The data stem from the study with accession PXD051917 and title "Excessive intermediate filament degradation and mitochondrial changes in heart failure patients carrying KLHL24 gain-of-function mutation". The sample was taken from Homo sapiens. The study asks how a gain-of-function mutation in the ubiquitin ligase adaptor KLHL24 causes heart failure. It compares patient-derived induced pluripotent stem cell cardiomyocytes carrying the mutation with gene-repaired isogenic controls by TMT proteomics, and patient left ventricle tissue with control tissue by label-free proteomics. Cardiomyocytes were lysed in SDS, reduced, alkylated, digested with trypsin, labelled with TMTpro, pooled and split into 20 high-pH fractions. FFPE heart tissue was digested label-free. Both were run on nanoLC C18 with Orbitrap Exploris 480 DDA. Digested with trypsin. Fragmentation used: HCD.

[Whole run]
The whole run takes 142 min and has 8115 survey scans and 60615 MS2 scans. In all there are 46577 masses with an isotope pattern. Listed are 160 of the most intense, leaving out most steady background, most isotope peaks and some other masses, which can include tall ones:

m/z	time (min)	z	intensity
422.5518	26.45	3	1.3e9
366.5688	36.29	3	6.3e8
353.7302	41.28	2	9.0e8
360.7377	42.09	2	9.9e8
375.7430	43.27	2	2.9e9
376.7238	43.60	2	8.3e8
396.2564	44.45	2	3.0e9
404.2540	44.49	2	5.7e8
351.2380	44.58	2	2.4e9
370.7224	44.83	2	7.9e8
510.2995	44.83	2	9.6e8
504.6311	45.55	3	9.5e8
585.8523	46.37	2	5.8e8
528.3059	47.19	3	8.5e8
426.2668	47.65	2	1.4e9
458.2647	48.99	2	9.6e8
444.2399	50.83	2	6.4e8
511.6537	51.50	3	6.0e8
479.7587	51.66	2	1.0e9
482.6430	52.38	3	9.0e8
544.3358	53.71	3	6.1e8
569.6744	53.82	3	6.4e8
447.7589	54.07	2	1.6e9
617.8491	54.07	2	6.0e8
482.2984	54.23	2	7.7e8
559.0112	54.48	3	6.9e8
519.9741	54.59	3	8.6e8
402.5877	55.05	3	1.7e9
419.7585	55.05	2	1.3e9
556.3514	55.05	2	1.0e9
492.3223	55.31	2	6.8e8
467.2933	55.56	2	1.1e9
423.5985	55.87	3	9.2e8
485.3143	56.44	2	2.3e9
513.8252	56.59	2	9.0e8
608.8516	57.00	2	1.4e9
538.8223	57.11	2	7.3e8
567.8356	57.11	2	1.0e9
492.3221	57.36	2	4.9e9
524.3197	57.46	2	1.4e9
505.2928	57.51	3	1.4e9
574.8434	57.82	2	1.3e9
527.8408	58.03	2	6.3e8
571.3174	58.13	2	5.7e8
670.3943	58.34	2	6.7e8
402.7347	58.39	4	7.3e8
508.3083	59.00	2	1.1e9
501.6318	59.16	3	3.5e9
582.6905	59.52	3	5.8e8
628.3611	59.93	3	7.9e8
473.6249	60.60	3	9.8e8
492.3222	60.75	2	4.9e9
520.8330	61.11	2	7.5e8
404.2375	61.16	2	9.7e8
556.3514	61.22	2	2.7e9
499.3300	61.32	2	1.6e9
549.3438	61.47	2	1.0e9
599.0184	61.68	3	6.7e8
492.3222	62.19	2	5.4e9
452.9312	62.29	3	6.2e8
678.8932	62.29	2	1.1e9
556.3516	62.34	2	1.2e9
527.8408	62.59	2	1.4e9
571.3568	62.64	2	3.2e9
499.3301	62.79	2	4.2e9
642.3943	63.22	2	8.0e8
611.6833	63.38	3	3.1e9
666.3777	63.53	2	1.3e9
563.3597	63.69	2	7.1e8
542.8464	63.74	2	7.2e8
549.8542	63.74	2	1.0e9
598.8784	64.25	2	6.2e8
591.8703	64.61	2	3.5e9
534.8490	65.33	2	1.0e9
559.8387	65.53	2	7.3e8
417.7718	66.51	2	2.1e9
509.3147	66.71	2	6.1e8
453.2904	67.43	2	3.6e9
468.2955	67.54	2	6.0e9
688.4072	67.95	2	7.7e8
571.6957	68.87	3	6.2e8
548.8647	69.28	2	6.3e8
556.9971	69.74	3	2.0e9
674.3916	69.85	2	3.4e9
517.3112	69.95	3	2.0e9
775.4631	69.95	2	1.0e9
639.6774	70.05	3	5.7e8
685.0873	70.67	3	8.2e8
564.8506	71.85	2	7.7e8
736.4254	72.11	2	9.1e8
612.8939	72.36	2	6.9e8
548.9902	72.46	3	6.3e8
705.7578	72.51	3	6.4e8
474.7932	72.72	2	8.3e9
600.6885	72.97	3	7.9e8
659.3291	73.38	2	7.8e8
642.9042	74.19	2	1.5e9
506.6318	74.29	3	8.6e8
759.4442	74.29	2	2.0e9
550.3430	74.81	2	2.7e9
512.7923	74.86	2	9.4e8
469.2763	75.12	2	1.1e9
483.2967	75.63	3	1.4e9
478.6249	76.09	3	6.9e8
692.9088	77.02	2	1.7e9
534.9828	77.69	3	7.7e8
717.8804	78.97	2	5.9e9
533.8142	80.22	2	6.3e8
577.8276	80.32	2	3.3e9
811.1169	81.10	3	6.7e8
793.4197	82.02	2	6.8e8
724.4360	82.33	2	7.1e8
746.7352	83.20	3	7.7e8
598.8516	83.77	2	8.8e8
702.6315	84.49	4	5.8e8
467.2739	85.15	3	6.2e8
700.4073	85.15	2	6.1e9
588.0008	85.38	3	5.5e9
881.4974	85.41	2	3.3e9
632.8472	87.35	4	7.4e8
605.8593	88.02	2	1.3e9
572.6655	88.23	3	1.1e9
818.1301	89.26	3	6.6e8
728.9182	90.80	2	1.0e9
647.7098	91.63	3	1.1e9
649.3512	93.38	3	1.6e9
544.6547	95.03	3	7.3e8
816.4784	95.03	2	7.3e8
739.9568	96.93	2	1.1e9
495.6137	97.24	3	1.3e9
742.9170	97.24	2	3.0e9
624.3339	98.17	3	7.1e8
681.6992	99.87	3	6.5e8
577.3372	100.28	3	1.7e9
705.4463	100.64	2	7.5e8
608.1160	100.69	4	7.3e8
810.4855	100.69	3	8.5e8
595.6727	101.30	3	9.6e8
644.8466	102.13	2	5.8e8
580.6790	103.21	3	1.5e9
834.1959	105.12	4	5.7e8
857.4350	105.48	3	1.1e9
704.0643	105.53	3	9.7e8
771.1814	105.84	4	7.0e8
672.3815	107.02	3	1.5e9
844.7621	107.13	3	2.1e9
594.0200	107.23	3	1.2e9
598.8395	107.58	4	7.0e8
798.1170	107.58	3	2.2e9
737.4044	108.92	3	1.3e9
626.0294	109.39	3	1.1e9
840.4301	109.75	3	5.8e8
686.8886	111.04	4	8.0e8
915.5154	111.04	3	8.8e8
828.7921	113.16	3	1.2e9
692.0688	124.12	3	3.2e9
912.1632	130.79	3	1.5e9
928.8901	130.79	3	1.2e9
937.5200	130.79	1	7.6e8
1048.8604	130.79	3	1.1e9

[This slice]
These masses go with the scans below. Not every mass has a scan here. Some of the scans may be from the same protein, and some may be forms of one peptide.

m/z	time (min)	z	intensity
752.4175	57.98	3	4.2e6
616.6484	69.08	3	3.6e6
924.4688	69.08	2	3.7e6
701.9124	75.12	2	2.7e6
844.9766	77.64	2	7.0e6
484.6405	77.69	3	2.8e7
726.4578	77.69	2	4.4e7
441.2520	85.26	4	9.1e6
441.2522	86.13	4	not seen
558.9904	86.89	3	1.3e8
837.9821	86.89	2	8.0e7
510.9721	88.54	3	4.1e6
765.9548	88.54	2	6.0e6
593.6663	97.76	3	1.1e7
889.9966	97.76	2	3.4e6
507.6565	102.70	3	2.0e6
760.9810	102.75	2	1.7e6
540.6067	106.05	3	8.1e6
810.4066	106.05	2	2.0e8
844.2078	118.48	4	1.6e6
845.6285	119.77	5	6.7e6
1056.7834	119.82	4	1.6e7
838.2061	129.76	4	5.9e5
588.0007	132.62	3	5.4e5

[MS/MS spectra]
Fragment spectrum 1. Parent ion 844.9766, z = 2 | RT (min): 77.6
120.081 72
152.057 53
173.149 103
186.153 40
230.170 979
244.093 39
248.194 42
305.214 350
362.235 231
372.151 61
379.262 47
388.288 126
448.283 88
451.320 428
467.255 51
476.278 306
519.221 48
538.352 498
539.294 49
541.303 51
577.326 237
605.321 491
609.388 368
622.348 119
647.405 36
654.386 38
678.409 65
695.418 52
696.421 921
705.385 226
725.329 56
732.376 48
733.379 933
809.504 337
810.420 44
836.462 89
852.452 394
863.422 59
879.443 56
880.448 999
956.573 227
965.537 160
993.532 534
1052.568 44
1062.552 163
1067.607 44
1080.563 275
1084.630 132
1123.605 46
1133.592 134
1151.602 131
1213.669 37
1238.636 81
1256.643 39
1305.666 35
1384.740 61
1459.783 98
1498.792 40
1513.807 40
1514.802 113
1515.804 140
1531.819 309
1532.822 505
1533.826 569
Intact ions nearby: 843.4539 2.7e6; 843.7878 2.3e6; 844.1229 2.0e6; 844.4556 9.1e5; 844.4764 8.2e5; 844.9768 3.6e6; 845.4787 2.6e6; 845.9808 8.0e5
Suggested sequence: [+304.2071]-GNEQFISASK[+304.2071] (confidence 0.99)
From: Serine protease 1 (PRSS1, P00760, Bos taurus), a common contaminant
Peak labels: 451.32: y1, 538.35: y2, 609.39: y3, 696.42: y4, 809.50: y5, 956.57: y6, 1084.63: y7, 1213.67: y8, 362.24: b1, 476.28: b2, 605.32: b3, 733.38: b4, 880.45: b5, 993.53: b6, 1080.56: b7, 1151.60: b8, 1238.64: b9, 678.41: y4-H2O, 1067.61: y7-NH3, 863.42: b5-NH3, 1062.55: b7-H2O, 1133.59: b8-H2O, 448.28: a2, 577.33: a3, 705.39: a4, 852.45: a5, 965.54: a6, 1052.57: a7, 1123.61: a8, 836.46: prec-NH3++, 244.09: int(NE), 372.15: int(NEQ), 519.22: int(NEQF), 120.08: immonium F, 305.21: whole tag

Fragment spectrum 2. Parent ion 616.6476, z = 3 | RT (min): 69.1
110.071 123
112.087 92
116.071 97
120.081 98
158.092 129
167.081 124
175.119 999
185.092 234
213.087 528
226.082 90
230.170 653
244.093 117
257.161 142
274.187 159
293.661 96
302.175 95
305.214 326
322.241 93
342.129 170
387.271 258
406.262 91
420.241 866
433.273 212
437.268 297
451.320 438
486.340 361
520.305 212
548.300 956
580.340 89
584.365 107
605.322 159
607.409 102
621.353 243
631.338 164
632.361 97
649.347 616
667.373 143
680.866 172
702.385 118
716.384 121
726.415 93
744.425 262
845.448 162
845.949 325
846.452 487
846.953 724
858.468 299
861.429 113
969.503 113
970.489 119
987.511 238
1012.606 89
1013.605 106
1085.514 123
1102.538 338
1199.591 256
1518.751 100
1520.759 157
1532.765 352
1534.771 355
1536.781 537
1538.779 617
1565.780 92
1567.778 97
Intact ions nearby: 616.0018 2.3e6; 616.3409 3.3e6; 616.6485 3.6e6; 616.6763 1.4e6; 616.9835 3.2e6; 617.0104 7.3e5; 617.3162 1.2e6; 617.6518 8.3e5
Suggested sequence: [+304.2071]-DQTPDENEEVIVR (confidence 0.99)
From: Insulin-like growth factor 2 mRNA-binding protein 2 (IGF2BP2, Q9Y6M1)
Peak labels: 175.12: y1, 274.19: y2, 387.27: y3, 486.34: y4, 744.43: y6, 858.47: y7, 987.51: y8, 1102.54: y9, 1199.59: y10, 420.24: b1, 548.30: b2, 649.35: b3, 861.43: b5, 158.09: y1-NH3, 257.16: y2-NH3, 726.42: y6-H2O, 969.50: y8-H2O, 970.49: y8-NH3, 1085.51: y9-NH3, 631.34: b3-H2O, 520.31: a2, 621.35: a3, 185.09: int(PD-CO), 213.09: int(PD), 226.08: int(EN-H2O), 244.09: int(EN), 342.13: int(PDE), 112.09: immonium R-NH3, 305.21: whole tag

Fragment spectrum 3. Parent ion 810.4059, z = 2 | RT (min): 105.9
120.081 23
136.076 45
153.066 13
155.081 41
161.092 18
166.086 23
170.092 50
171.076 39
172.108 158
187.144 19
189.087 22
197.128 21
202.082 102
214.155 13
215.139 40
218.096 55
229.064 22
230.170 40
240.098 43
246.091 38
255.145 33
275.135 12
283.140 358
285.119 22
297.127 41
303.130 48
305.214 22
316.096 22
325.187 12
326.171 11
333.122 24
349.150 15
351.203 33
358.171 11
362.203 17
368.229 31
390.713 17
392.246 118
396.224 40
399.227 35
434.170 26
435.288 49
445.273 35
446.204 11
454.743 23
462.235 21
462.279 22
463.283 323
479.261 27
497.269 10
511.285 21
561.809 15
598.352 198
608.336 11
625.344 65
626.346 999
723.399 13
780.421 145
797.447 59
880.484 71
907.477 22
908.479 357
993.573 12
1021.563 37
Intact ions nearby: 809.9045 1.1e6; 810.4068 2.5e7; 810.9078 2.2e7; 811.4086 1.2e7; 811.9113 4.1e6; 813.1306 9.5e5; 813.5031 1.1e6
Suggested sequence: [+304.2071]-SAYPGQITSNMF (confidence 0.99)
From: Serine protease 1 (PRSS1, P00760, Bos taurus), a common contaminant
Peak labels: 166.09: y1, 297.13: y2, 392.25: b1, 463.28: b2, 626.35: b3, 723.40: b4, 780.42: b5, 908.48: b6, 1021.56: b7, 445.27: b2-H2O, 608.34: b3-H2O, 435.29: a2, 598.35: a3, 880.48: a6, 993.57: a7, 155.08: int(PG), 161.09: int(TS-CO), 171.08: int(TS-H2O), 187.14: int(IT-CO), 189.09: int(TS), 197.13: int(IT-H2O), 202.08: int(SN), 215.14: int(IT), 218.10: int(NM-CO), 246.09: int(NM), 283.14: int(PGQ), 285.12: int(TSN-H2O), 303.13: int(TSN), 333.12: int(SNM), 396.22: int(PGQI), 434.17: int(TSNM), 446.20: int(YPGQ), 497.27: int(PGQIT), 120.08: immonium F, 136.08: immonium Y, 305.21: whole tag

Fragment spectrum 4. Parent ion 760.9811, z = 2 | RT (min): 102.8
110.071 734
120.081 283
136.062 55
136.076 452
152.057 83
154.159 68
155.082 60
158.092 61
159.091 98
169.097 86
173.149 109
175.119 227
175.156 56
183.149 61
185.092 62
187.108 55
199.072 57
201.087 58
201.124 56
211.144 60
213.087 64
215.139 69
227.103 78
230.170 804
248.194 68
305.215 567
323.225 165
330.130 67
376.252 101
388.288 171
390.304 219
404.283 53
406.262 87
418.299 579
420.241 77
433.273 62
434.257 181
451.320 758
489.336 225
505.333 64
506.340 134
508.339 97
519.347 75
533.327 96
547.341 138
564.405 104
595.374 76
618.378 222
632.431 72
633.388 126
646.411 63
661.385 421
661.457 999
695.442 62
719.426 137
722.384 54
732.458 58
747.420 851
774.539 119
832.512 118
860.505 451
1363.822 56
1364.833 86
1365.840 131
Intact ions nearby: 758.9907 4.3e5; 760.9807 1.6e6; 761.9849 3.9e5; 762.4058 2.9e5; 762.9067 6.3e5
Suggested sequence: [+304.2071]-LAEEIPLK[+304.2071] (confidence 0.99)
From: Insulin-like growth factor 2 mRNA-binding protein 2 (IGF2BP2, Q9Y6M1)
Peak labels: 451.32: y1, 564.41: y2, 661.46: y3, 774.54: y4, 418.30: b1, 489.34: b2, 618.38: b3, 747.42: b4, 860.51: b5, 390.30: a1, 719.43: a4, 832.51: a5, 330.13: int(AEE), 305.22: whole tag

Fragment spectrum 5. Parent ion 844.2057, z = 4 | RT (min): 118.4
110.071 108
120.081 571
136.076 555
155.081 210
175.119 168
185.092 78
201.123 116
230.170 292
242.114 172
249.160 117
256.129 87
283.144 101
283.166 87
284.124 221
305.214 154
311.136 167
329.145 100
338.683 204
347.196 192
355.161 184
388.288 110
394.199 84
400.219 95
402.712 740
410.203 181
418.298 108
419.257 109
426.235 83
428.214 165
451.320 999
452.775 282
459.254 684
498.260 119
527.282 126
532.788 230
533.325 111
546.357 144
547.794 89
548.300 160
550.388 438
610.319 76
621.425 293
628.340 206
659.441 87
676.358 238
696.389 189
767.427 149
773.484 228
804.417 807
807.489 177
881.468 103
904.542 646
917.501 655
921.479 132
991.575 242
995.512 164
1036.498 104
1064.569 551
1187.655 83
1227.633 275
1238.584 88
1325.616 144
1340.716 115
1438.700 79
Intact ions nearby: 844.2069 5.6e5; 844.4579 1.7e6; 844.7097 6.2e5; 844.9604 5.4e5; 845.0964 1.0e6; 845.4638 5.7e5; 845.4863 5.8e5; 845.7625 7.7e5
Suggested sequence: [+304.2071]-NEQQLFYISQPGSSVVTSLSPGEAVK[+304.2071] (confidence 0.99)
From: Double-strand break repair protein MRE11 (MRE11, P49959)
Peak labels: 451.32: y1, 550.39: y2, 621.43: y3, 807.49: y5, 904.54: y6, 452.78: y6++, 991.58: y7, 419.26: b1, 548.30: b2, 676.36: b3, 804.42: b4, 917.50: b5, 1064.57: b6, 1227.63: b7, 1340.72: b8, 155.08: int(PG), 185.09: int(SP), 201.12: int(IS), 242.11: int(PGS), 284.12: int(PGE), 329.15: int(PGSS), 355.16: int(PGEA), 426.24: int(ISQP), 428.21: int(PGSSV), 527.28: int(PGSSVV), 120.08: immonium F, 136.08: immonium Y, 305.21: whole tag
Further peaks fit a co-eluting peptide: [+304.2071]-DLYANNVLSGGTTMYPGIADR, 3+, precursor 844.76. Ions: 175.12: y1, 533.33: b2, 628.34: y6, 696.39: b3, 767.43: b4, 881.47: b5, 995.51: b6, 1238.58: y12, 1325.62: y13, 1438.70: y14

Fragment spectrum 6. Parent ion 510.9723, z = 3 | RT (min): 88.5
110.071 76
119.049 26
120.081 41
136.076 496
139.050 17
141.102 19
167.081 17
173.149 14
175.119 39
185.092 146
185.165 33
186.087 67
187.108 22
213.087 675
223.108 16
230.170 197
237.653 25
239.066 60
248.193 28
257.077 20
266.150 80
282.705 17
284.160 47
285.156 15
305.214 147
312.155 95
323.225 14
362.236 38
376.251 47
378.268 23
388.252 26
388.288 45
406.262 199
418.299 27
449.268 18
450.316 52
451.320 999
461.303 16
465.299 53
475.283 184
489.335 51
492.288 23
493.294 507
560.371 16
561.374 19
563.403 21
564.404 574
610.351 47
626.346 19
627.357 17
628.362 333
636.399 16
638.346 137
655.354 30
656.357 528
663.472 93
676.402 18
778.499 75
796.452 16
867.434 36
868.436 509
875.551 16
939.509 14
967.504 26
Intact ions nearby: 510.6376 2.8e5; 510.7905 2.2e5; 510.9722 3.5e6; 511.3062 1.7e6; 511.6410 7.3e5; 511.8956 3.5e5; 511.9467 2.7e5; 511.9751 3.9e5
Suggested sequence: [+304.2071]-TSYPDVLK[+304.2071] (confidence 0.99)
From: Serine protease 1 (PRSS1, P00760, Bos taurus), a common contaminant
Peak labels: 451.32: y1, 564.40: y2, 282.71: y2++, 663.47: y3, 778.50: y4, 875.55: y5, 406.26: b1, 493.29: b2, 656.36: b3, 868.44: b5, 967.50: b6, 475.28: b2-H2O, 638.35: b3-H2O, 378.27: a1, 465.30: a2, 628.36: a3, 939.51: a6, 185.09: int(PD-CO), 213.09: int(PD), 312.16: int(PDV), 136.08: immonium Y, 305.21: whole tag

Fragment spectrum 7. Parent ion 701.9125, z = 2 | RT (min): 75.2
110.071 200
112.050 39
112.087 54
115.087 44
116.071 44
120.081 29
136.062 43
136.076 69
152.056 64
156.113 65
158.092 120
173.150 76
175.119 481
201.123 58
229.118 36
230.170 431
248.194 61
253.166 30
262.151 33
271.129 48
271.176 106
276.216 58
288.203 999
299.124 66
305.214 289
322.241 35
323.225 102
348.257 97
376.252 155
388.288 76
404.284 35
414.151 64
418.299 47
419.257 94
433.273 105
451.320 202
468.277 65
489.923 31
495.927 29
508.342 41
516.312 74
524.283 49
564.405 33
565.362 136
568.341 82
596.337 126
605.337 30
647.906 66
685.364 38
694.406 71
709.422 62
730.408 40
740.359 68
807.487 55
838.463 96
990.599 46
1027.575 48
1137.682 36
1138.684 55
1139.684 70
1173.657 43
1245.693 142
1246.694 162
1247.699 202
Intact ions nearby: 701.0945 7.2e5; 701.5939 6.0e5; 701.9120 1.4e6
Suggested sequence: [+304.2071]-AGYLEGGK[+304.2071] (confidence 0.99)
From: Serine protease 1 (PRSS1, P00760, Bos taurus), a common contaminant
Peak labels: 451.32: y1, 508.34: y2, 565.36: y3, 694.41: y4, 807.49: y5, 1027.58: y7, 376.25: b1, 433.27: b2, 596.34: b3, 709.42: b4, 838.46: b5, 348.26: a1, 568.34: a3, 136.08: immonium Y, 305.21: whole tag

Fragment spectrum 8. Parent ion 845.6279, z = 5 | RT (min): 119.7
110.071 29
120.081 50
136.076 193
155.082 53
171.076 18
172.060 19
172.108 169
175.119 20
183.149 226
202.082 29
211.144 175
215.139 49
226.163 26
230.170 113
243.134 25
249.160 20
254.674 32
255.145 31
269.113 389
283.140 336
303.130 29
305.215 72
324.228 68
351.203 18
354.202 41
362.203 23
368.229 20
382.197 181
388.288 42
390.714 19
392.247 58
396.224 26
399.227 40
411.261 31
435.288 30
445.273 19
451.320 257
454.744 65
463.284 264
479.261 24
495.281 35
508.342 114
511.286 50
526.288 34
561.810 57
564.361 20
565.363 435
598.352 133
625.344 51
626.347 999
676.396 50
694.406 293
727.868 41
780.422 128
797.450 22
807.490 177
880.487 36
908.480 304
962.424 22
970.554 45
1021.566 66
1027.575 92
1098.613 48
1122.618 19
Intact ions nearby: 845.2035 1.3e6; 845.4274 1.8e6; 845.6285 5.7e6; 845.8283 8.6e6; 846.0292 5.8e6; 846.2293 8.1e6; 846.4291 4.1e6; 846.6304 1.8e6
Suggested sequence: [+304.2071]-APILSDSSC[+57.0215]K[+304.2071]SAYPGQITSN[+0.9840]MFC[+57.0215]AGYLEGGK[+304.2071] picked at isotope +1 (confidence 0.60) / [+304.2071]-APILSDSSC[+57.0215]K[+304.2071]SAYPGQ[+0.9840]ITSNMFC[+57.0215]AGYLEGGK[+304.2071] picked at isotope +1 (confidence 0.15) / [+304.2071]-APILSDSSC[+57.0215]K[+304.2071]SAYPGQITSNMFC[+57.0215]AGYLEGGK[+304.2071] picked at isotope +2 (confidence 0.10)
Deamidation and a 13C precursor both add about 1 Da.
From: Serine protease 1 (PRSS1, P00760, Bos taurus), a common contaminant
Peak labels, taking the likeliest candidate: 451.32: y1, 226.16: y1++, 508.34: y2, 254.67: y2++, 565.36: y3, 694.41: y4, 807.49: y5, 970.55: y6, 1027.58: y7, 1098.61: y8, 676.40: y4-H2O, 283.14: int(PGQ), 324.23: int(PIL), 396.22: int(PGQI), 411.26: int(PILS), 526.29: int(PILSD), 120.08: immonium F, 136.08: immonium Y, 305.22: whole tag

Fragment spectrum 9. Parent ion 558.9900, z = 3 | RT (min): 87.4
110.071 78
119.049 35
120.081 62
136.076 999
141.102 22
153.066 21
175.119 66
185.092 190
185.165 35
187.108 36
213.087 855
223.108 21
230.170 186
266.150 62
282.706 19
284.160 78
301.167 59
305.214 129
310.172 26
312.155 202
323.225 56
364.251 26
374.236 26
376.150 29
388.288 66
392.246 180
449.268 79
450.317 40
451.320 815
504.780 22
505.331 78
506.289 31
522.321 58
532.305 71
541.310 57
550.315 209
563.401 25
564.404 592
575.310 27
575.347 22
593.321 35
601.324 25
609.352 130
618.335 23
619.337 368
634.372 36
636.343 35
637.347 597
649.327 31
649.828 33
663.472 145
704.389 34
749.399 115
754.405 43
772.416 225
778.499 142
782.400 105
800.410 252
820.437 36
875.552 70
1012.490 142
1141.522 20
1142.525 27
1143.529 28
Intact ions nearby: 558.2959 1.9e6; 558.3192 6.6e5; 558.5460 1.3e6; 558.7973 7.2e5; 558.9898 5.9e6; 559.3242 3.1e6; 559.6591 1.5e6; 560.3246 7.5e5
Against scan 6, this peptide measures about 144.05 Da heavier. Recurring here: scan 6's y1, y2, y2++, y3, y4 and y5. Shifted by that mass: scan 6's b1 to 550.32 (b3 here), b2 to 637.35 (b4 here), b3 to 800.41 (b5 here), b5 to 1012.49 (b7 here).
Suggested sequence: [+304.2071]-SGTSYPDVLK[+304.2071] (confidence 0.99)
From: Serine protease 1 (PRSS1, P00760, Bos taurus), a common contaminant
Peak labels: 451.32: y1, 564.40: y2, 282.71: y2++, 663.47: y3, 778.50: y4, 875.55: y5, 392.25: b1, 449.27: b2, 550.32: b3, 637.35: b4, 800.41: b5, 1012.49: b7, 532.31: b3-H2O, 619.34: b4-H2O, 782.40: b5-H2O, 364.25: a1, 522.32: a3, 609.35: a4, 772.42: a5, 185.09: int(PD-CO), 213.09: int(PD), 312.16: int(PDV), 376.15: int(YPD), 136.08: immonium Y, 305.21: whole tag

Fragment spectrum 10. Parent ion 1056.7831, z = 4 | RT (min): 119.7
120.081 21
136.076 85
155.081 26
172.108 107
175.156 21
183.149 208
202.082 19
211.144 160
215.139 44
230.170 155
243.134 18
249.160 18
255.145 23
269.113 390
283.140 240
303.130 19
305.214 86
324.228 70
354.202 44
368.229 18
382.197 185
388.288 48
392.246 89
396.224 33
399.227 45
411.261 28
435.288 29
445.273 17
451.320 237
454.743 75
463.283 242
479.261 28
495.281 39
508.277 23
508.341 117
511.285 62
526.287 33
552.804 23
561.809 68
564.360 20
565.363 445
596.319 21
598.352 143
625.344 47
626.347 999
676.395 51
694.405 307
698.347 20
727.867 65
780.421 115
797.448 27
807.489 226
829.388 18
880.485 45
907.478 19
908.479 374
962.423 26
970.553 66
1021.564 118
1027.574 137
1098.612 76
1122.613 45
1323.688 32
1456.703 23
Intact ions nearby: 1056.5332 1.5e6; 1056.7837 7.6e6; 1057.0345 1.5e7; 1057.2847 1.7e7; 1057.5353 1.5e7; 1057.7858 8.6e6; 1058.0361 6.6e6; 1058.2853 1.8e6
Suggested sequence: [+304.2071]-APILSDSSC[+57.0215]K[+304.2071]SAYPGQITSN[+0.9840]MFC[+57.0215]AGYLEGGK[+304.2071] picked at isotope +1 (confidence 0.60) / [+304.2071]-APILSDSSC[+57.0215]K[+304.2071]SAYPGQ[+0.9840]ITSNMFC[+57.0215]AGYLEGGK[+304.2071] picked at isotope +1 (confidence 0.15) / [+304.2071]-APILSDSSC[+57.0215]K[+304.2071]SAYPGQITSNMFC[+57.0215]AGYLEGGK[+304.2071] picked at isotope +2 (confidence 0.10)
Deamidation and a 13C precursor both add about 1 Da.
From: Serine protease 1 (PRSS1, P00760, Bos taurus), a common contaminant
Peak labels, taking the likeliest candidate: 451.32: y1, 508.34: y2, 565.36: y3, 694.41: y4, 807.49: y5, 970.55: y6, 1027.57: y7, 1098.61: y8, 676.40: y4-H2O, 283.14: int(PGQ), 324.23: int(PIL), 396.22: int(PGQI), 411.26: int(PILS), 526.29: int(PILSD), 120.08: immonium F, 136.08: immonium Y, 305.21: whole tag

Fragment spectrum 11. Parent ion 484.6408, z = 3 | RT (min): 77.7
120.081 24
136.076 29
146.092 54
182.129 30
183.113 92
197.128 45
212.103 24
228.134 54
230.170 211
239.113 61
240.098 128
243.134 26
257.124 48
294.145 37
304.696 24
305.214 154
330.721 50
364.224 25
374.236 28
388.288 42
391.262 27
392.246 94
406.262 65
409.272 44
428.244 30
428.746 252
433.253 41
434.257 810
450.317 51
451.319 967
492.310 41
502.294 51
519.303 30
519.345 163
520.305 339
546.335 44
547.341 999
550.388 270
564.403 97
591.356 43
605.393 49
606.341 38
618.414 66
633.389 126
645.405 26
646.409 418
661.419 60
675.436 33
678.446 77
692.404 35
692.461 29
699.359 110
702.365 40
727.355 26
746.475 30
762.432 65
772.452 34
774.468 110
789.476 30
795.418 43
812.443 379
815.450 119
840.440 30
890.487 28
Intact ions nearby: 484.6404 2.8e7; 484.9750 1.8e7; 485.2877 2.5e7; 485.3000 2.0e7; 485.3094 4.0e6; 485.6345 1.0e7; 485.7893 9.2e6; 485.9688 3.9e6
Suggested sequence: [+304.2071]-EIVQQVK[+304.2071] (confidence 0.98)
From: Insulin-like growth factor 2 mRNA-binding protein 2 (IGF2BP2, Q9Y6M1)
Peak labels: 451.32: y1, 550.39: y2, 678.45: y3, 434.26: b1, 547.34: b2, 646.41: b3, 774.47: b4, 661.42: y3-NH3, 789.48: y4-NH3, 406.26: a1, 519.35: a2, 618.41: a3, 746.48: a4, 228.13: int(VQ), 257.12: int(QQ), 305.21: whole tag

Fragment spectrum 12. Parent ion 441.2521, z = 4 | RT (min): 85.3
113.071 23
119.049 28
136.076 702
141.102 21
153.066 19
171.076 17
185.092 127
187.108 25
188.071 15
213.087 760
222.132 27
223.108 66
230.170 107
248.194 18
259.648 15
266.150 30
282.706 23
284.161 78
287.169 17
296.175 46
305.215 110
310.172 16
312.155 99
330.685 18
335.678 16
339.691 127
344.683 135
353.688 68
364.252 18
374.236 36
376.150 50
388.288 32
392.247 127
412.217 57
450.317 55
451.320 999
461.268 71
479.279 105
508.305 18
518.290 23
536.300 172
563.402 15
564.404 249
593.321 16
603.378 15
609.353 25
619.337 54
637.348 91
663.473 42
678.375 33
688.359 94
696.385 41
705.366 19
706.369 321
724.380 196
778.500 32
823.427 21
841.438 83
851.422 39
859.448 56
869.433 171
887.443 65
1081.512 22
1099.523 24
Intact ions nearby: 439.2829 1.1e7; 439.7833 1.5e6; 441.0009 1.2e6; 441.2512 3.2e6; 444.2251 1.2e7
Relative to scan 9, the neutral mass is about 87.03 Da heavier. Shared peaks include that scan's b1, y1, y2, y2++, y3 and y4. Moved by the same mass: scan 9's b2 to 536.30 (b3 here), b3 to 637.35 (b4 here), b4 to 724.38 (b5 here), b5 to 887.44 (b6 here), b7 to 1099.52 (b8 here).
Suggested sequence: [+304.2071]-SSGTSYPDVLK[+304.2071] (confidence 0.99)
From: Serine protease 1 (PRSS1, P00760, Bos taurus), a common contaminant
Peak labels: 451.32: y1, 564.40: y2, 282.71: y2++, 663.47: y3, 778.50: y4, 392.25: b1, 479.28: b2, 536.30: b3, 637.35: b4, 724.38: b5, 887.44: b6, 1099.52: b8, 461.27: b2-H2O, 518.29: b3-H2O, 619.34: b4-H2O, 706.37: b5-H2O, 869.43: b6-H2O, 1081.51: b8-H2O, 364.25: a1, 508.31: a3, 609.35: a4, 696.39: a5, 859.45: a6, 185.09: int(PD-CO), 213.09: int(PD), 312.16: int(PDV), 376.15: int(YPD), 136.08: immonium Y, 305.22: whole tag

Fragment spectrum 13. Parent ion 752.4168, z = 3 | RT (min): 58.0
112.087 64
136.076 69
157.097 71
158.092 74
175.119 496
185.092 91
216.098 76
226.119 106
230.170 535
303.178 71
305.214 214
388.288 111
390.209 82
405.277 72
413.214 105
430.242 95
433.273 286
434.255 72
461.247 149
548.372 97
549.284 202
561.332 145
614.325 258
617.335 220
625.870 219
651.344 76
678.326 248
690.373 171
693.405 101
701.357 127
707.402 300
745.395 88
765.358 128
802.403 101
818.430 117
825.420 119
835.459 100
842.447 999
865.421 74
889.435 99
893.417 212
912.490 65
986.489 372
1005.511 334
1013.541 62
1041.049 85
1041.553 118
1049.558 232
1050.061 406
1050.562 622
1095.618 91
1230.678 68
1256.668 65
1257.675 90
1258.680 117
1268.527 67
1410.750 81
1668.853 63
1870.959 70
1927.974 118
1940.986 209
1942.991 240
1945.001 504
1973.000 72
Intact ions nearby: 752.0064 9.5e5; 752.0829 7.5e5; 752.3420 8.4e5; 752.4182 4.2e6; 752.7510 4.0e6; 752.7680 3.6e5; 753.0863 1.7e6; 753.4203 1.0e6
Suggested sequence: [+304.2071]-QQEQK[+304.2071]YPQGVASQR (confidence 0.99)
From: Insulin-like growth factor 2 mRNA-binding protein 2 (IGF2BP2, Q9Y6M1)
Peak labels: 175.12: y1, 303.18: y2, 390.21: y3, 461.25: y4, 617.34: y6, 745.40: y7, 842.45: y8, 1005.51: y9, 433.27: b1, 561.33: b2, 690.37: b3, 818.43: b4, 625.87: b5++, 707.40: b6++, 158.09: y1-NH3, 825.42: y8-NH3, 413.21: y8-NH3++, 405.28: a1, 112.09: immonium R-NH3, 136.08: immonium Y, 305.21: whole tag

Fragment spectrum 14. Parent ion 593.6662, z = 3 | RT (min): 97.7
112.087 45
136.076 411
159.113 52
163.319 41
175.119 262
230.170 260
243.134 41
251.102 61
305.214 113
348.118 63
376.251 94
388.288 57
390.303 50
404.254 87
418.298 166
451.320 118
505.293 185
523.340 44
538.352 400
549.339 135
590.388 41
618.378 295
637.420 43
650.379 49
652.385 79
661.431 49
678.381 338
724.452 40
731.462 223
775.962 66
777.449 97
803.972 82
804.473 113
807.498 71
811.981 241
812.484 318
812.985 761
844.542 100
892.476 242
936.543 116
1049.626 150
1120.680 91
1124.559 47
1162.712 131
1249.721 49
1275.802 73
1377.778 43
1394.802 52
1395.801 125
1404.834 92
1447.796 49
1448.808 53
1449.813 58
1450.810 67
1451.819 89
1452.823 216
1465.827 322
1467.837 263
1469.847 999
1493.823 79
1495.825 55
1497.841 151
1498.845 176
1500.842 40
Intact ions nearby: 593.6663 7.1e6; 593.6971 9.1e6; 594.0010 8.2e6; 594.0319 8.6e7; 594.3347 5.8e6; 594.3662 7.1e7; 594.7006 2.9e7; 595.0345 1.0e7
Suggested sequence: [+304.2071]-IMEVDYSVSK[+304.2071] (confidence 0.99)
From: Insulin-like growth factor 2 mRNA-binding protein 2 (IGF2BP2, Q9Y6M1)
Peak labels: 451.32: y1, 538.35: y2, 637.42: y3, 724.45: y4, 418.30: b1, 549.34: b2, 678.38: b3, 777.45: b4, 892.48: b5, 1124.56: b7-H2O, 390.30: a1, 136.08: immonium Y, 305.21: whole tag

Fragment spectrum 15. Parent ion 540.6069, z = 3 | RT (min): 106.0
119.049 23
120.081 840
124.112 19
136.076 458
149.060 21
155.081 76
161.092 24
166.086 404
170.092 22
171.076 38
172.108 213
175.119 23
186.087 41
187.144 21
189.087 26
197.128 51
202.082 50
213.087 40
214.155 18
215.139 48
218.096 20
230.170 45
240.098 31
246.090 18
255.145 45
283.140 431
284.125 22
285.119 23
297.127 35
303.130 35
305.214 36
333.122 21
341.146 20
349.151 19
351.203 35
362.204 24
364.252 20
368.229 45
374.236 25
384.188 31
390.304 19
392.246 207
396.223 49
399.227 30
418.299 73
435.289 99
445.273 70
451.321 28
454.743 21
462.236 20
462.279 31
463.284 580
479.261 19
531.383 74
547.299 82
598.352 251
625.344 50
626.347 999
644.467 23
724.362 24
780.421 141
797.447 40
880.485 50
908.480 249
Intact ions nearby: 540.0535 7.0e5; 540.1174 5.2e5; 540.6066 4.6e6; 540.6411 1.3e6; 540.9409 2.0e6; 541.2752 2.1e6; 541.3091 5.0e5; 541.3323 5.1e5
Same neutral mass as scan 3, in a different charge state and at about the same time. Recurring here: scan 3's b1, b2, b3, b5, b6, y1 and y2.
Suggested sequence: [+304.2071]-SAYPGQITSNMF (confidence 0.99)
From: Serine protease 1 (PRSS1, P00760, Bos taurus), a common contaminant
Peak labels: 166.09: y1, 297.13: y2, 392.25: b1, 463.28: b2, 626.35: b3, 780.42: b5, 908.48: b6, 445.27: b2-H2O, 364.25: a1, 435.29: a2, 598.35: a3, 880.49: a6, 155.08: int(PG), 161.09: int(TS-CO), 171.08: int(TS-H2O), 186.09: int(GQ), 187.14: int(IT-CO), 189.09: int(TS), 197.13: int(IT-H2O), 202.08: int(SN), 215.14: int(IT), 218.10: int(NM-CO), 246.09: int(NM), 283.14: int(PGQ), 285.12: int(TSN-H2O), 303.13: int(TSN), 333.12: int(SNM), 396.22: int(PGQI), 120.08: immonium F, 136.08: immonium Y, 305.21: whole tag

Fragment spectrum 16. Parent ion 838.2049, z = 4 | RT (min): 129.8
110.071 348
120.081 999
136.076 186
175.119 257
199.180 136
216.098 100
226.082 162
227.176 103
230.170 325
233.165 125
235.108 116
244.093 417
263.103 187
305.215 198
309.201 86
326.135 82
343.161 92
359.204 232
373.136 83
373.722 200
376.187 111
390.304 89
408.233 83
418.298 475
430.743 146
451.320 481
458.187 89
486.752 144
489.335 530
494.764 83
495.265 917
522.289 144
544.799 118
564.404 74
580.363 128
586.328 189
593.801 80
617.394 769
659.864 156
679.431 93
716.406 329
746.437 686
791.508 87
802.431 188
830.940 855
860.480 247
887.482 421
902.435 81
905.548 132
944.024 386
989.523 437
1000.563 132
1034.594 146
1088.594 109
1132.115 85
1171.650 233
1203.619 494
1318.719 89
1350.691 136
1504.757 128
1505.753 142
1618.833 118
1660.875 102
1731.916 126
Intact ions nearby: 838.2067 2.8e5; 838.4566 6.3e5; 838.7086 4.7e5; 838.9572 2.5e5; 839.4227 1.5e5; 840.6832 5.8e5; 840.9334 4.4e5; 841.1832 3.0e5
Suggested sequence: [+304.2071]-LAQENEVDFILLGGDLFHENK[+304.2071]PSR (confidence 0.99)
From: Double-strand break repair protein MRE11 (MRE11, P49959)
Peak labels: 175.12: y1, 359.20: y3, 791.51: y4, 905.55: y5, 1034.59: y6, 1171.65: y7, 586.33: y7++, 1318.72: y8, 659.86: y8++, 716.41: y9++, 802.43: y11++, 1660.88: y12, 830.94: y12++, 887.48: y13++, 944.02: y14++, 1000.56: y15++, 418.30: b1, 489.34: b2, 617.39: b3, 746.44: b4, 860.48: b5, 989.52: b6, 1088.59: b7, 1203.62: b8, 1350.69: b9, 390.30: a1, 199.18: int(IL-CO), 216.10: int(EN-CO), 226.08: int(EN-H2O), 227.18: int(IL), 235.11: int(DF-CO), 244.09: int(EN), 263.10: int(DF), 343.16: int(NEV), 373.14: int(ENE), 376.19: int(DFI), 458.19: int(NEVD), 110.07: immonium H, 120.08: immonium F, 305.22: whole tag

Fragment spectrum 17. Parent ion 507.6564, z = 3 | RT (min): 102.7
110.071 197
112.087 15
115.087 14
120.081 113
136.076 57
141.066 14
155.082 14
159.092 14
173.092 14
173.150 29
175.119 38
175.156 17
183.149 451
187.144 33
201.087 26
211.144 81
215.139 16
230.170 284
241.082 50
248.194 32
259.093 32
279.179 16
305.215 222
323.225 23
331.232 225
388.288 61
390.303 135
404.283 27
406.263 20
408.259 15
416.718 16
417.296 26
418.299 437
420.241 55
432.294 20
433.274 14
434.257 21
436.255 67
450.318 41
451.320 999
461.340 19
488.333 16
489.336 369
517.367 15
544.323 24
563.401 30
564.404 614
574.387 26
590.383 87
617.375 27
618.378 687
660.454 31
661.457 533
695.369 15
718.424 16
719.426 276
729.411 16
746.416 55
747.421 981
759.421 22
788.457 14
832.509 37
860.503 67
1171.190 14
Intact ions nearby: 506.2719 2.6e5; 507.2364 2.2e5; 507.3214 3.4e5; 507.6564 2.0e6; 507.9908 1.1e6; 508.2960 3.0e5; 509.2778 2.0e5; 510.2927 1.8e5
The same neutral mass as scan 4, in a different charge state and at about the same time. Recurring here: scan 4's b1, b2, b3, b4, b5, y1, y2 and y3.
Suggested sequence: [+304.2071]-LAEEIPLK[+304.2071] (confidence 0.99)
From: Insulin-like growth factor 2 mRNA-binding protein 2 (IGF2BP2, Q9Y6M1)
Peak labels: 451.32: y1, 564.40: y2, 661.46: y3, 331.23: y3++, 418.30: b1, 489.34: b2, 618.38: b3, 747.42: b4, 860.50: b5, 729.41: b4-H2O, 390.30: a1, 461.34: a2, 590.38: a3, 719.43: a4, 832.51: a5, 173.09: int(AE-CO), 183.15: int(IP-CO), 201.09: int(AE), 211.14: int(IP), 241.08: int(EE-H2O), 259.09: int(EE), 305.22: whole tag

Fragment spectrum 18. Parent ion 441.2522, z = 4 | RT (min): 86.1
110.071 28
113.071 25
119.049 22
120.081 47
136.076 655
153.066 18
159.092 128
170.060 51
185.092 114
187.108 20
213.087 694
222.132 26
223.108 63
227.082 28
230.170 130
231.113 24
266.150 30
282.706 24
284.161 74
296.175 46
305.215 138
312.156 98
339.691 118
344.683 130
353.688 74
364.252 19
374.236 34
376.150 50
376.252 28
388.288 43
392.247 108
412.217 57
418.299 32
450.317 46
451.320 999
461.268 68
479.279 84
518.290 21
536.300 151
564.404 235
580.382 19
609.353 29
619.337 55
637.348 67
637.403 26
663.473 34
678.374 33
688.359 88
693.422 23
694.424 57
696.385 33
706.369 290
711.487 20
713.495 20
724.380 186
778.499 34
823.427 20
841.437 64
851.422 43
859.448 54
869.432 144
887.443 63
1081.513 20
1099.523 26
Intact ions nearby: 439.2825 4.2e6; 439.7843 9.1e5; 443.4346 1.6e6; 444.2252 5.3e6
Same precursor as scan 12. Recurring here: that scan's b5, b6, b8, y1, y2, y2++, y3 and y4.
Suggested sequence: [+304.2071]-SSGTSYPDVLK[+304.2071] (confidence 0.99)
From: Serine protease 1 (PRSS1, P00760, Bos taurus), a common contaminant
Peak labels: 451.32: y1, 564.40: y2, 282.71: y2++, 663.47: y3, 778.50: y4, 392.25: b1, 479.28: b2, 536.30: b3, 637.35: b4, 724.38: b5, 887.44: b6, 1099.52: b8, 461.27: b2-H2O, 518.29: b3-H2O, 619.34: b4-H2O, 706.37: b5-H2O, 869.43: b6-H2O, 1081.51: b8-H2O, 364.25: a1, 609.35: a4, 696.39: a5, 859.45: a6, 185.09: int(PD-CO), 213.09: int(PD), 312.16: int(PDV), 376.15: int(YPD), 136.08: immonium Y, 305.22: whole tag

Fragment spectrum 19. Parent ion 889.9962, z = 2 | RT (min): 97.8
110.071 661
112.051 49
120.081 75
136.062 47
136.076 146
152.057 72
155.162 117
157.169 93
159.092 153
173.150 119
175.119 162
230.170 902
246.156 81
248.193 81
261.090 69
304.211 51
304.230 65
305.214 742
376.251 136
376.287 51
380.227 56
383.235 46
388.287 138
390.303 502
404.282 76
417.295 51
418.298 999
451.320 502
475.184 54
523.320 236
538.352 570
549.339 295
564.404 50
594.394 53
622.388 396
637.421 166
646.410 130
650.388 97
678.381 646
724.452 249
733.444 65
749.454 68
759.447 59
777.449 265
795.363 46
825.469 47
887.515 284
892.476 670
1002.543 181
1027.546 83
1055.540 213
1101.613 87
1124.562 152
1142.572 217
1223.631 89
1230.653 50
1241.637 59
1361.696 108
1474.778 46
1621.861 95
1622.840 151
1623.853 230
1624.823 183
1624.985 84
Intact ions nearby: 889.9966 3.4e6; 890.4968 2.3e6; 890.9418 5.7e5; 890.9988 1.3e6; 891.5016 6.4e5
The same neutral mass as scan 14, at another charge and at about the same time. The peaks in common include that scan's b2, b3, b4, b5, y1, y2, y3 and y4.
Suggested sequence: [+304.2071]-IMEVDYSVSK[+304.2071] (confidence 0.99)
From: Insulin-like growth factor 2 mRNA-binding protein 2 (IGF2BP2, Q9Y6M1)
Peak labels: 451.32: y1, 538.35: y2, 637.42: y3, 724.45: y4, 887.52: y5, 1002.54: y6, 1101.61: y7, 1230.65: y8, 1361.70: y9, 418.30: b1, 549.34: b2, 678.38: b3, 777.45: b4, 892.48: b5, 1055.54: b6, 1142.57: b7, 1241.64: b8, 1124.56: b7-H2O, 1223.63: b8-H2O, 390.30: a1, 650.39: a3, 749.45: a4, 1027.55: a6, 261.09: int(ME), 475.18: int(MEVD), 136.08: immonium Y, 305.21: whole tag

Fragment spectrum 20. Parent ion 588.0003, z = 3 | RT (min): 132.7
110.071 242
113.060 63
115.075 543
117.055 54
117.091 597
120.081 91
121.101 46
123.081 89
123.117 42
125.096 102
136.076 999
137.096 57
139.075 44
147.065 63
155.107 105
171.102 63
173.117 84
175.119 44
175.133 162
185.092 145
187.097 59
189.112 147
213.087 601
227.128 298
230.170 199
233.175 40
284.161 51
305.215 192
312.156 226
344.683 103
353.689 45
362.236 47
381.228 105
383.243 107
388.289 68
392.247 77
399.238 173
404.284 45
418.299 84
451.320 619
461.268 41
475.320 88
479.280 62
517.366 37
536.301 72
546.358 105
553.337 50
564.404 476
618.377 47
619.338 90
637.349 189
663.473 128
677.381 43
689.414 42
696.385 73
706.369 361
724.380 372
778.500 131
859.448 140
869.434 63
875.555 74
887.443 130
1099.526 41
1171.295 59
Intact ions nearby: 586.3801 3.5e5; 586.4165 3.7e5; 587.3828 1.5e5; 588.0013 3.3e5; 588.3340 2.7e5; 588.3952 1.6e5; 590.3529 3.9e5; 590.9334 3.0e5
The same neutral mass as scan 12, at another charge, but 47 min later. The peaks in common include scan 12's b4, b5, b6, b8, y1, y2, y3 and y4.
Suggested sequence: [+304.2071]-SSGTSYPDVLK[+304.2071] (confidence 0.99)
From: Serine protease 1 (PRSS1, P00760, Bos taurus), a common contaminant
Peak labels: 451.32: y1, 564.40: y2, 663.47: y3, 778.50: y4, 875.56: y5, 392.25: b1, 479.28: b2, 536.30: b3, 637.35: b4, 724.38: b5, 887.44: b6, 1099.53: b8, 461.27: b2-H2O, 619.34: b4-H2O, 706.37: b5-H2O, 869.43: b6-H2O, 696.39: a5, 859.45: a6, 312.16: int(PDV), 136.08: immonium Y, 305.22: whole tag

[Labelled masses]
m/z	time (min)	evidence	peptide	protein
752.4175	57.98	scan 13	[+304.2071]-QQEQK[+304.2071]YPQGVASQR	IGF2BP2
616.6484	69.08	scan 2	[+304.2071]-DQTPDENEEVIVR	IGF2BP2
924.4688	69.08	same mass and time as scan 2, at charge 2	[+304.2071]-DQTPDENEEVIVR	IGF2BP2
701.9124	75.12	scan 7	[+304.2071]-AGYLEGGK[+304.2071]	PRSS1 of Bos taurus, a contaminant
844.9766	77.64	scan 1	[+304.2071]-GNEQFISASK[+304.2071]	PRSS1 of Bos taurus, a contaminant
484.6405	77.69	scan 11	[+304.2071]-EIVQQVK[+304.2071]	IGF2BP2
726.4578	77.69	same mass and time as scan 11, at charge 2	[+304.2071]-EIVQQVK[+304.2071]	IGF2BP2
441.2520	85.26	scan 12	[+304.2071]-SSGTSYPDVLK[+304.2071]	PRSS1 of Bos taurus, a contaminant
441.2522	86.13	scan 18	[+304.2071]-SSGTSYPDVLK[+304.2071]	PRSS1 of Bos taurus, a contaminant
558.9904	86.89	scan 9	[+304.2071]-SGTSYPDVLK[+304.2071]	PRSS1 of Bos taurus, a contaminant
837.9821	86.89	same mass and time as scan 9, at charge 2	[+304.2071]-SGTSYPDVLK[+304.2071]	PRSS1 of Bos taurus, a contaminant
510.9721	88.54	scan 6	[+304.2071]-TSYPDVLK[+304.2071]	PRSS1 of Bos taurus, a contaminant
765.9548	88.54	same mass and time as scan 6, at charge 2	[+304.2071]-TSYPDVLK[+304.2071]	PRSS1 of Bos taurus, a contaminant
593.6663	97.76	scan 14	[+304.2071]-IMEVDYSVSK[+304.2071]	IGF2BP2
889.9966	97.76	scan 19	[+304.2071]-IMEVDYSVSK[+304.2071]	IGF2BP2
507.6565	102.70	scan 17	[+304.2071]-LAEEIPLK[+304.2071]	IGF2BP2
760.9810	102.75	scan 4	[+304.2071]-LAEEIPLK[+304.2071]	IGF2BP2
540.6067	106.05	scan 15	[+304.2071]-SAYPGQITSNMF	PRSS1 of Bos taurus, a contaminant
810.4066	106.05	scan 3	[+304.2071]-SAYPGQITSNMF	PRSS1 of Bos taurus, a contaminant
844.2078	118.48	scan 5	[+304.2071]-NEQQLFYISQPGSSVVTSLSPGEAVK[+304.2071]	MRE11
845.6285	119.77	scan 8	[+304.2071]-APILSDSSC[+57.0215]K[+304.2071]SAYPGQITSN[+0.9840]MFC[+57.0215]AGYLEGGK[+304.2071] picked at isotope +1 (uncertain)	PRSS1 of Bos taurus, a contaminant
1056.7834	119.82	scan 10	[+304.2071]-APILSDSSC[+57.0215]K[+304.2071]SAYPGQITSN[+0.9840]MFC[+57.0215]AGYLEGGK[+304.2071] picked at isotope +1 (uncertain)	PRSS1 of Bos taurus, a contaminant
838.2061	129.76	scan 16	[+304.2071]-LAQENEVDFILLGGDLFHENK[+304.2071]PSR	MRE11
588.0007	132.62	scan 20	[+304.2071]-SSGTSYPDVLK[+304.2071]	PRSS1 of Bos taurus, a contaminant

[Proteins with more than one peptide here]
- Scans 1, 3, 6, 7, 8, 9, 10, 12, 15, 18 and 20: 7 peptides of Serine protease 1 (PRSS1, P00760, Bos taurus), a common contaminant. These scans cover residues 83-92, 149-159 and 163-193 of its 246 residues.
- Scans 2, 4, 11, 13, 14, 17 and 19: 5 peptides of Insulin-like growth factor 2 mRNA-binding protein 2 (IGF2BP2, Q9Y6M1). These scans cover residues 68-77, 271-278, 548-560 and 577-597 of its 599 residues.
- Scans 5 and 16: 2 peptides of Double-strand break repair protein MRE11 (MRE11, P49959). These scans cover residues 46-69 and 256-281 of its 708 residues.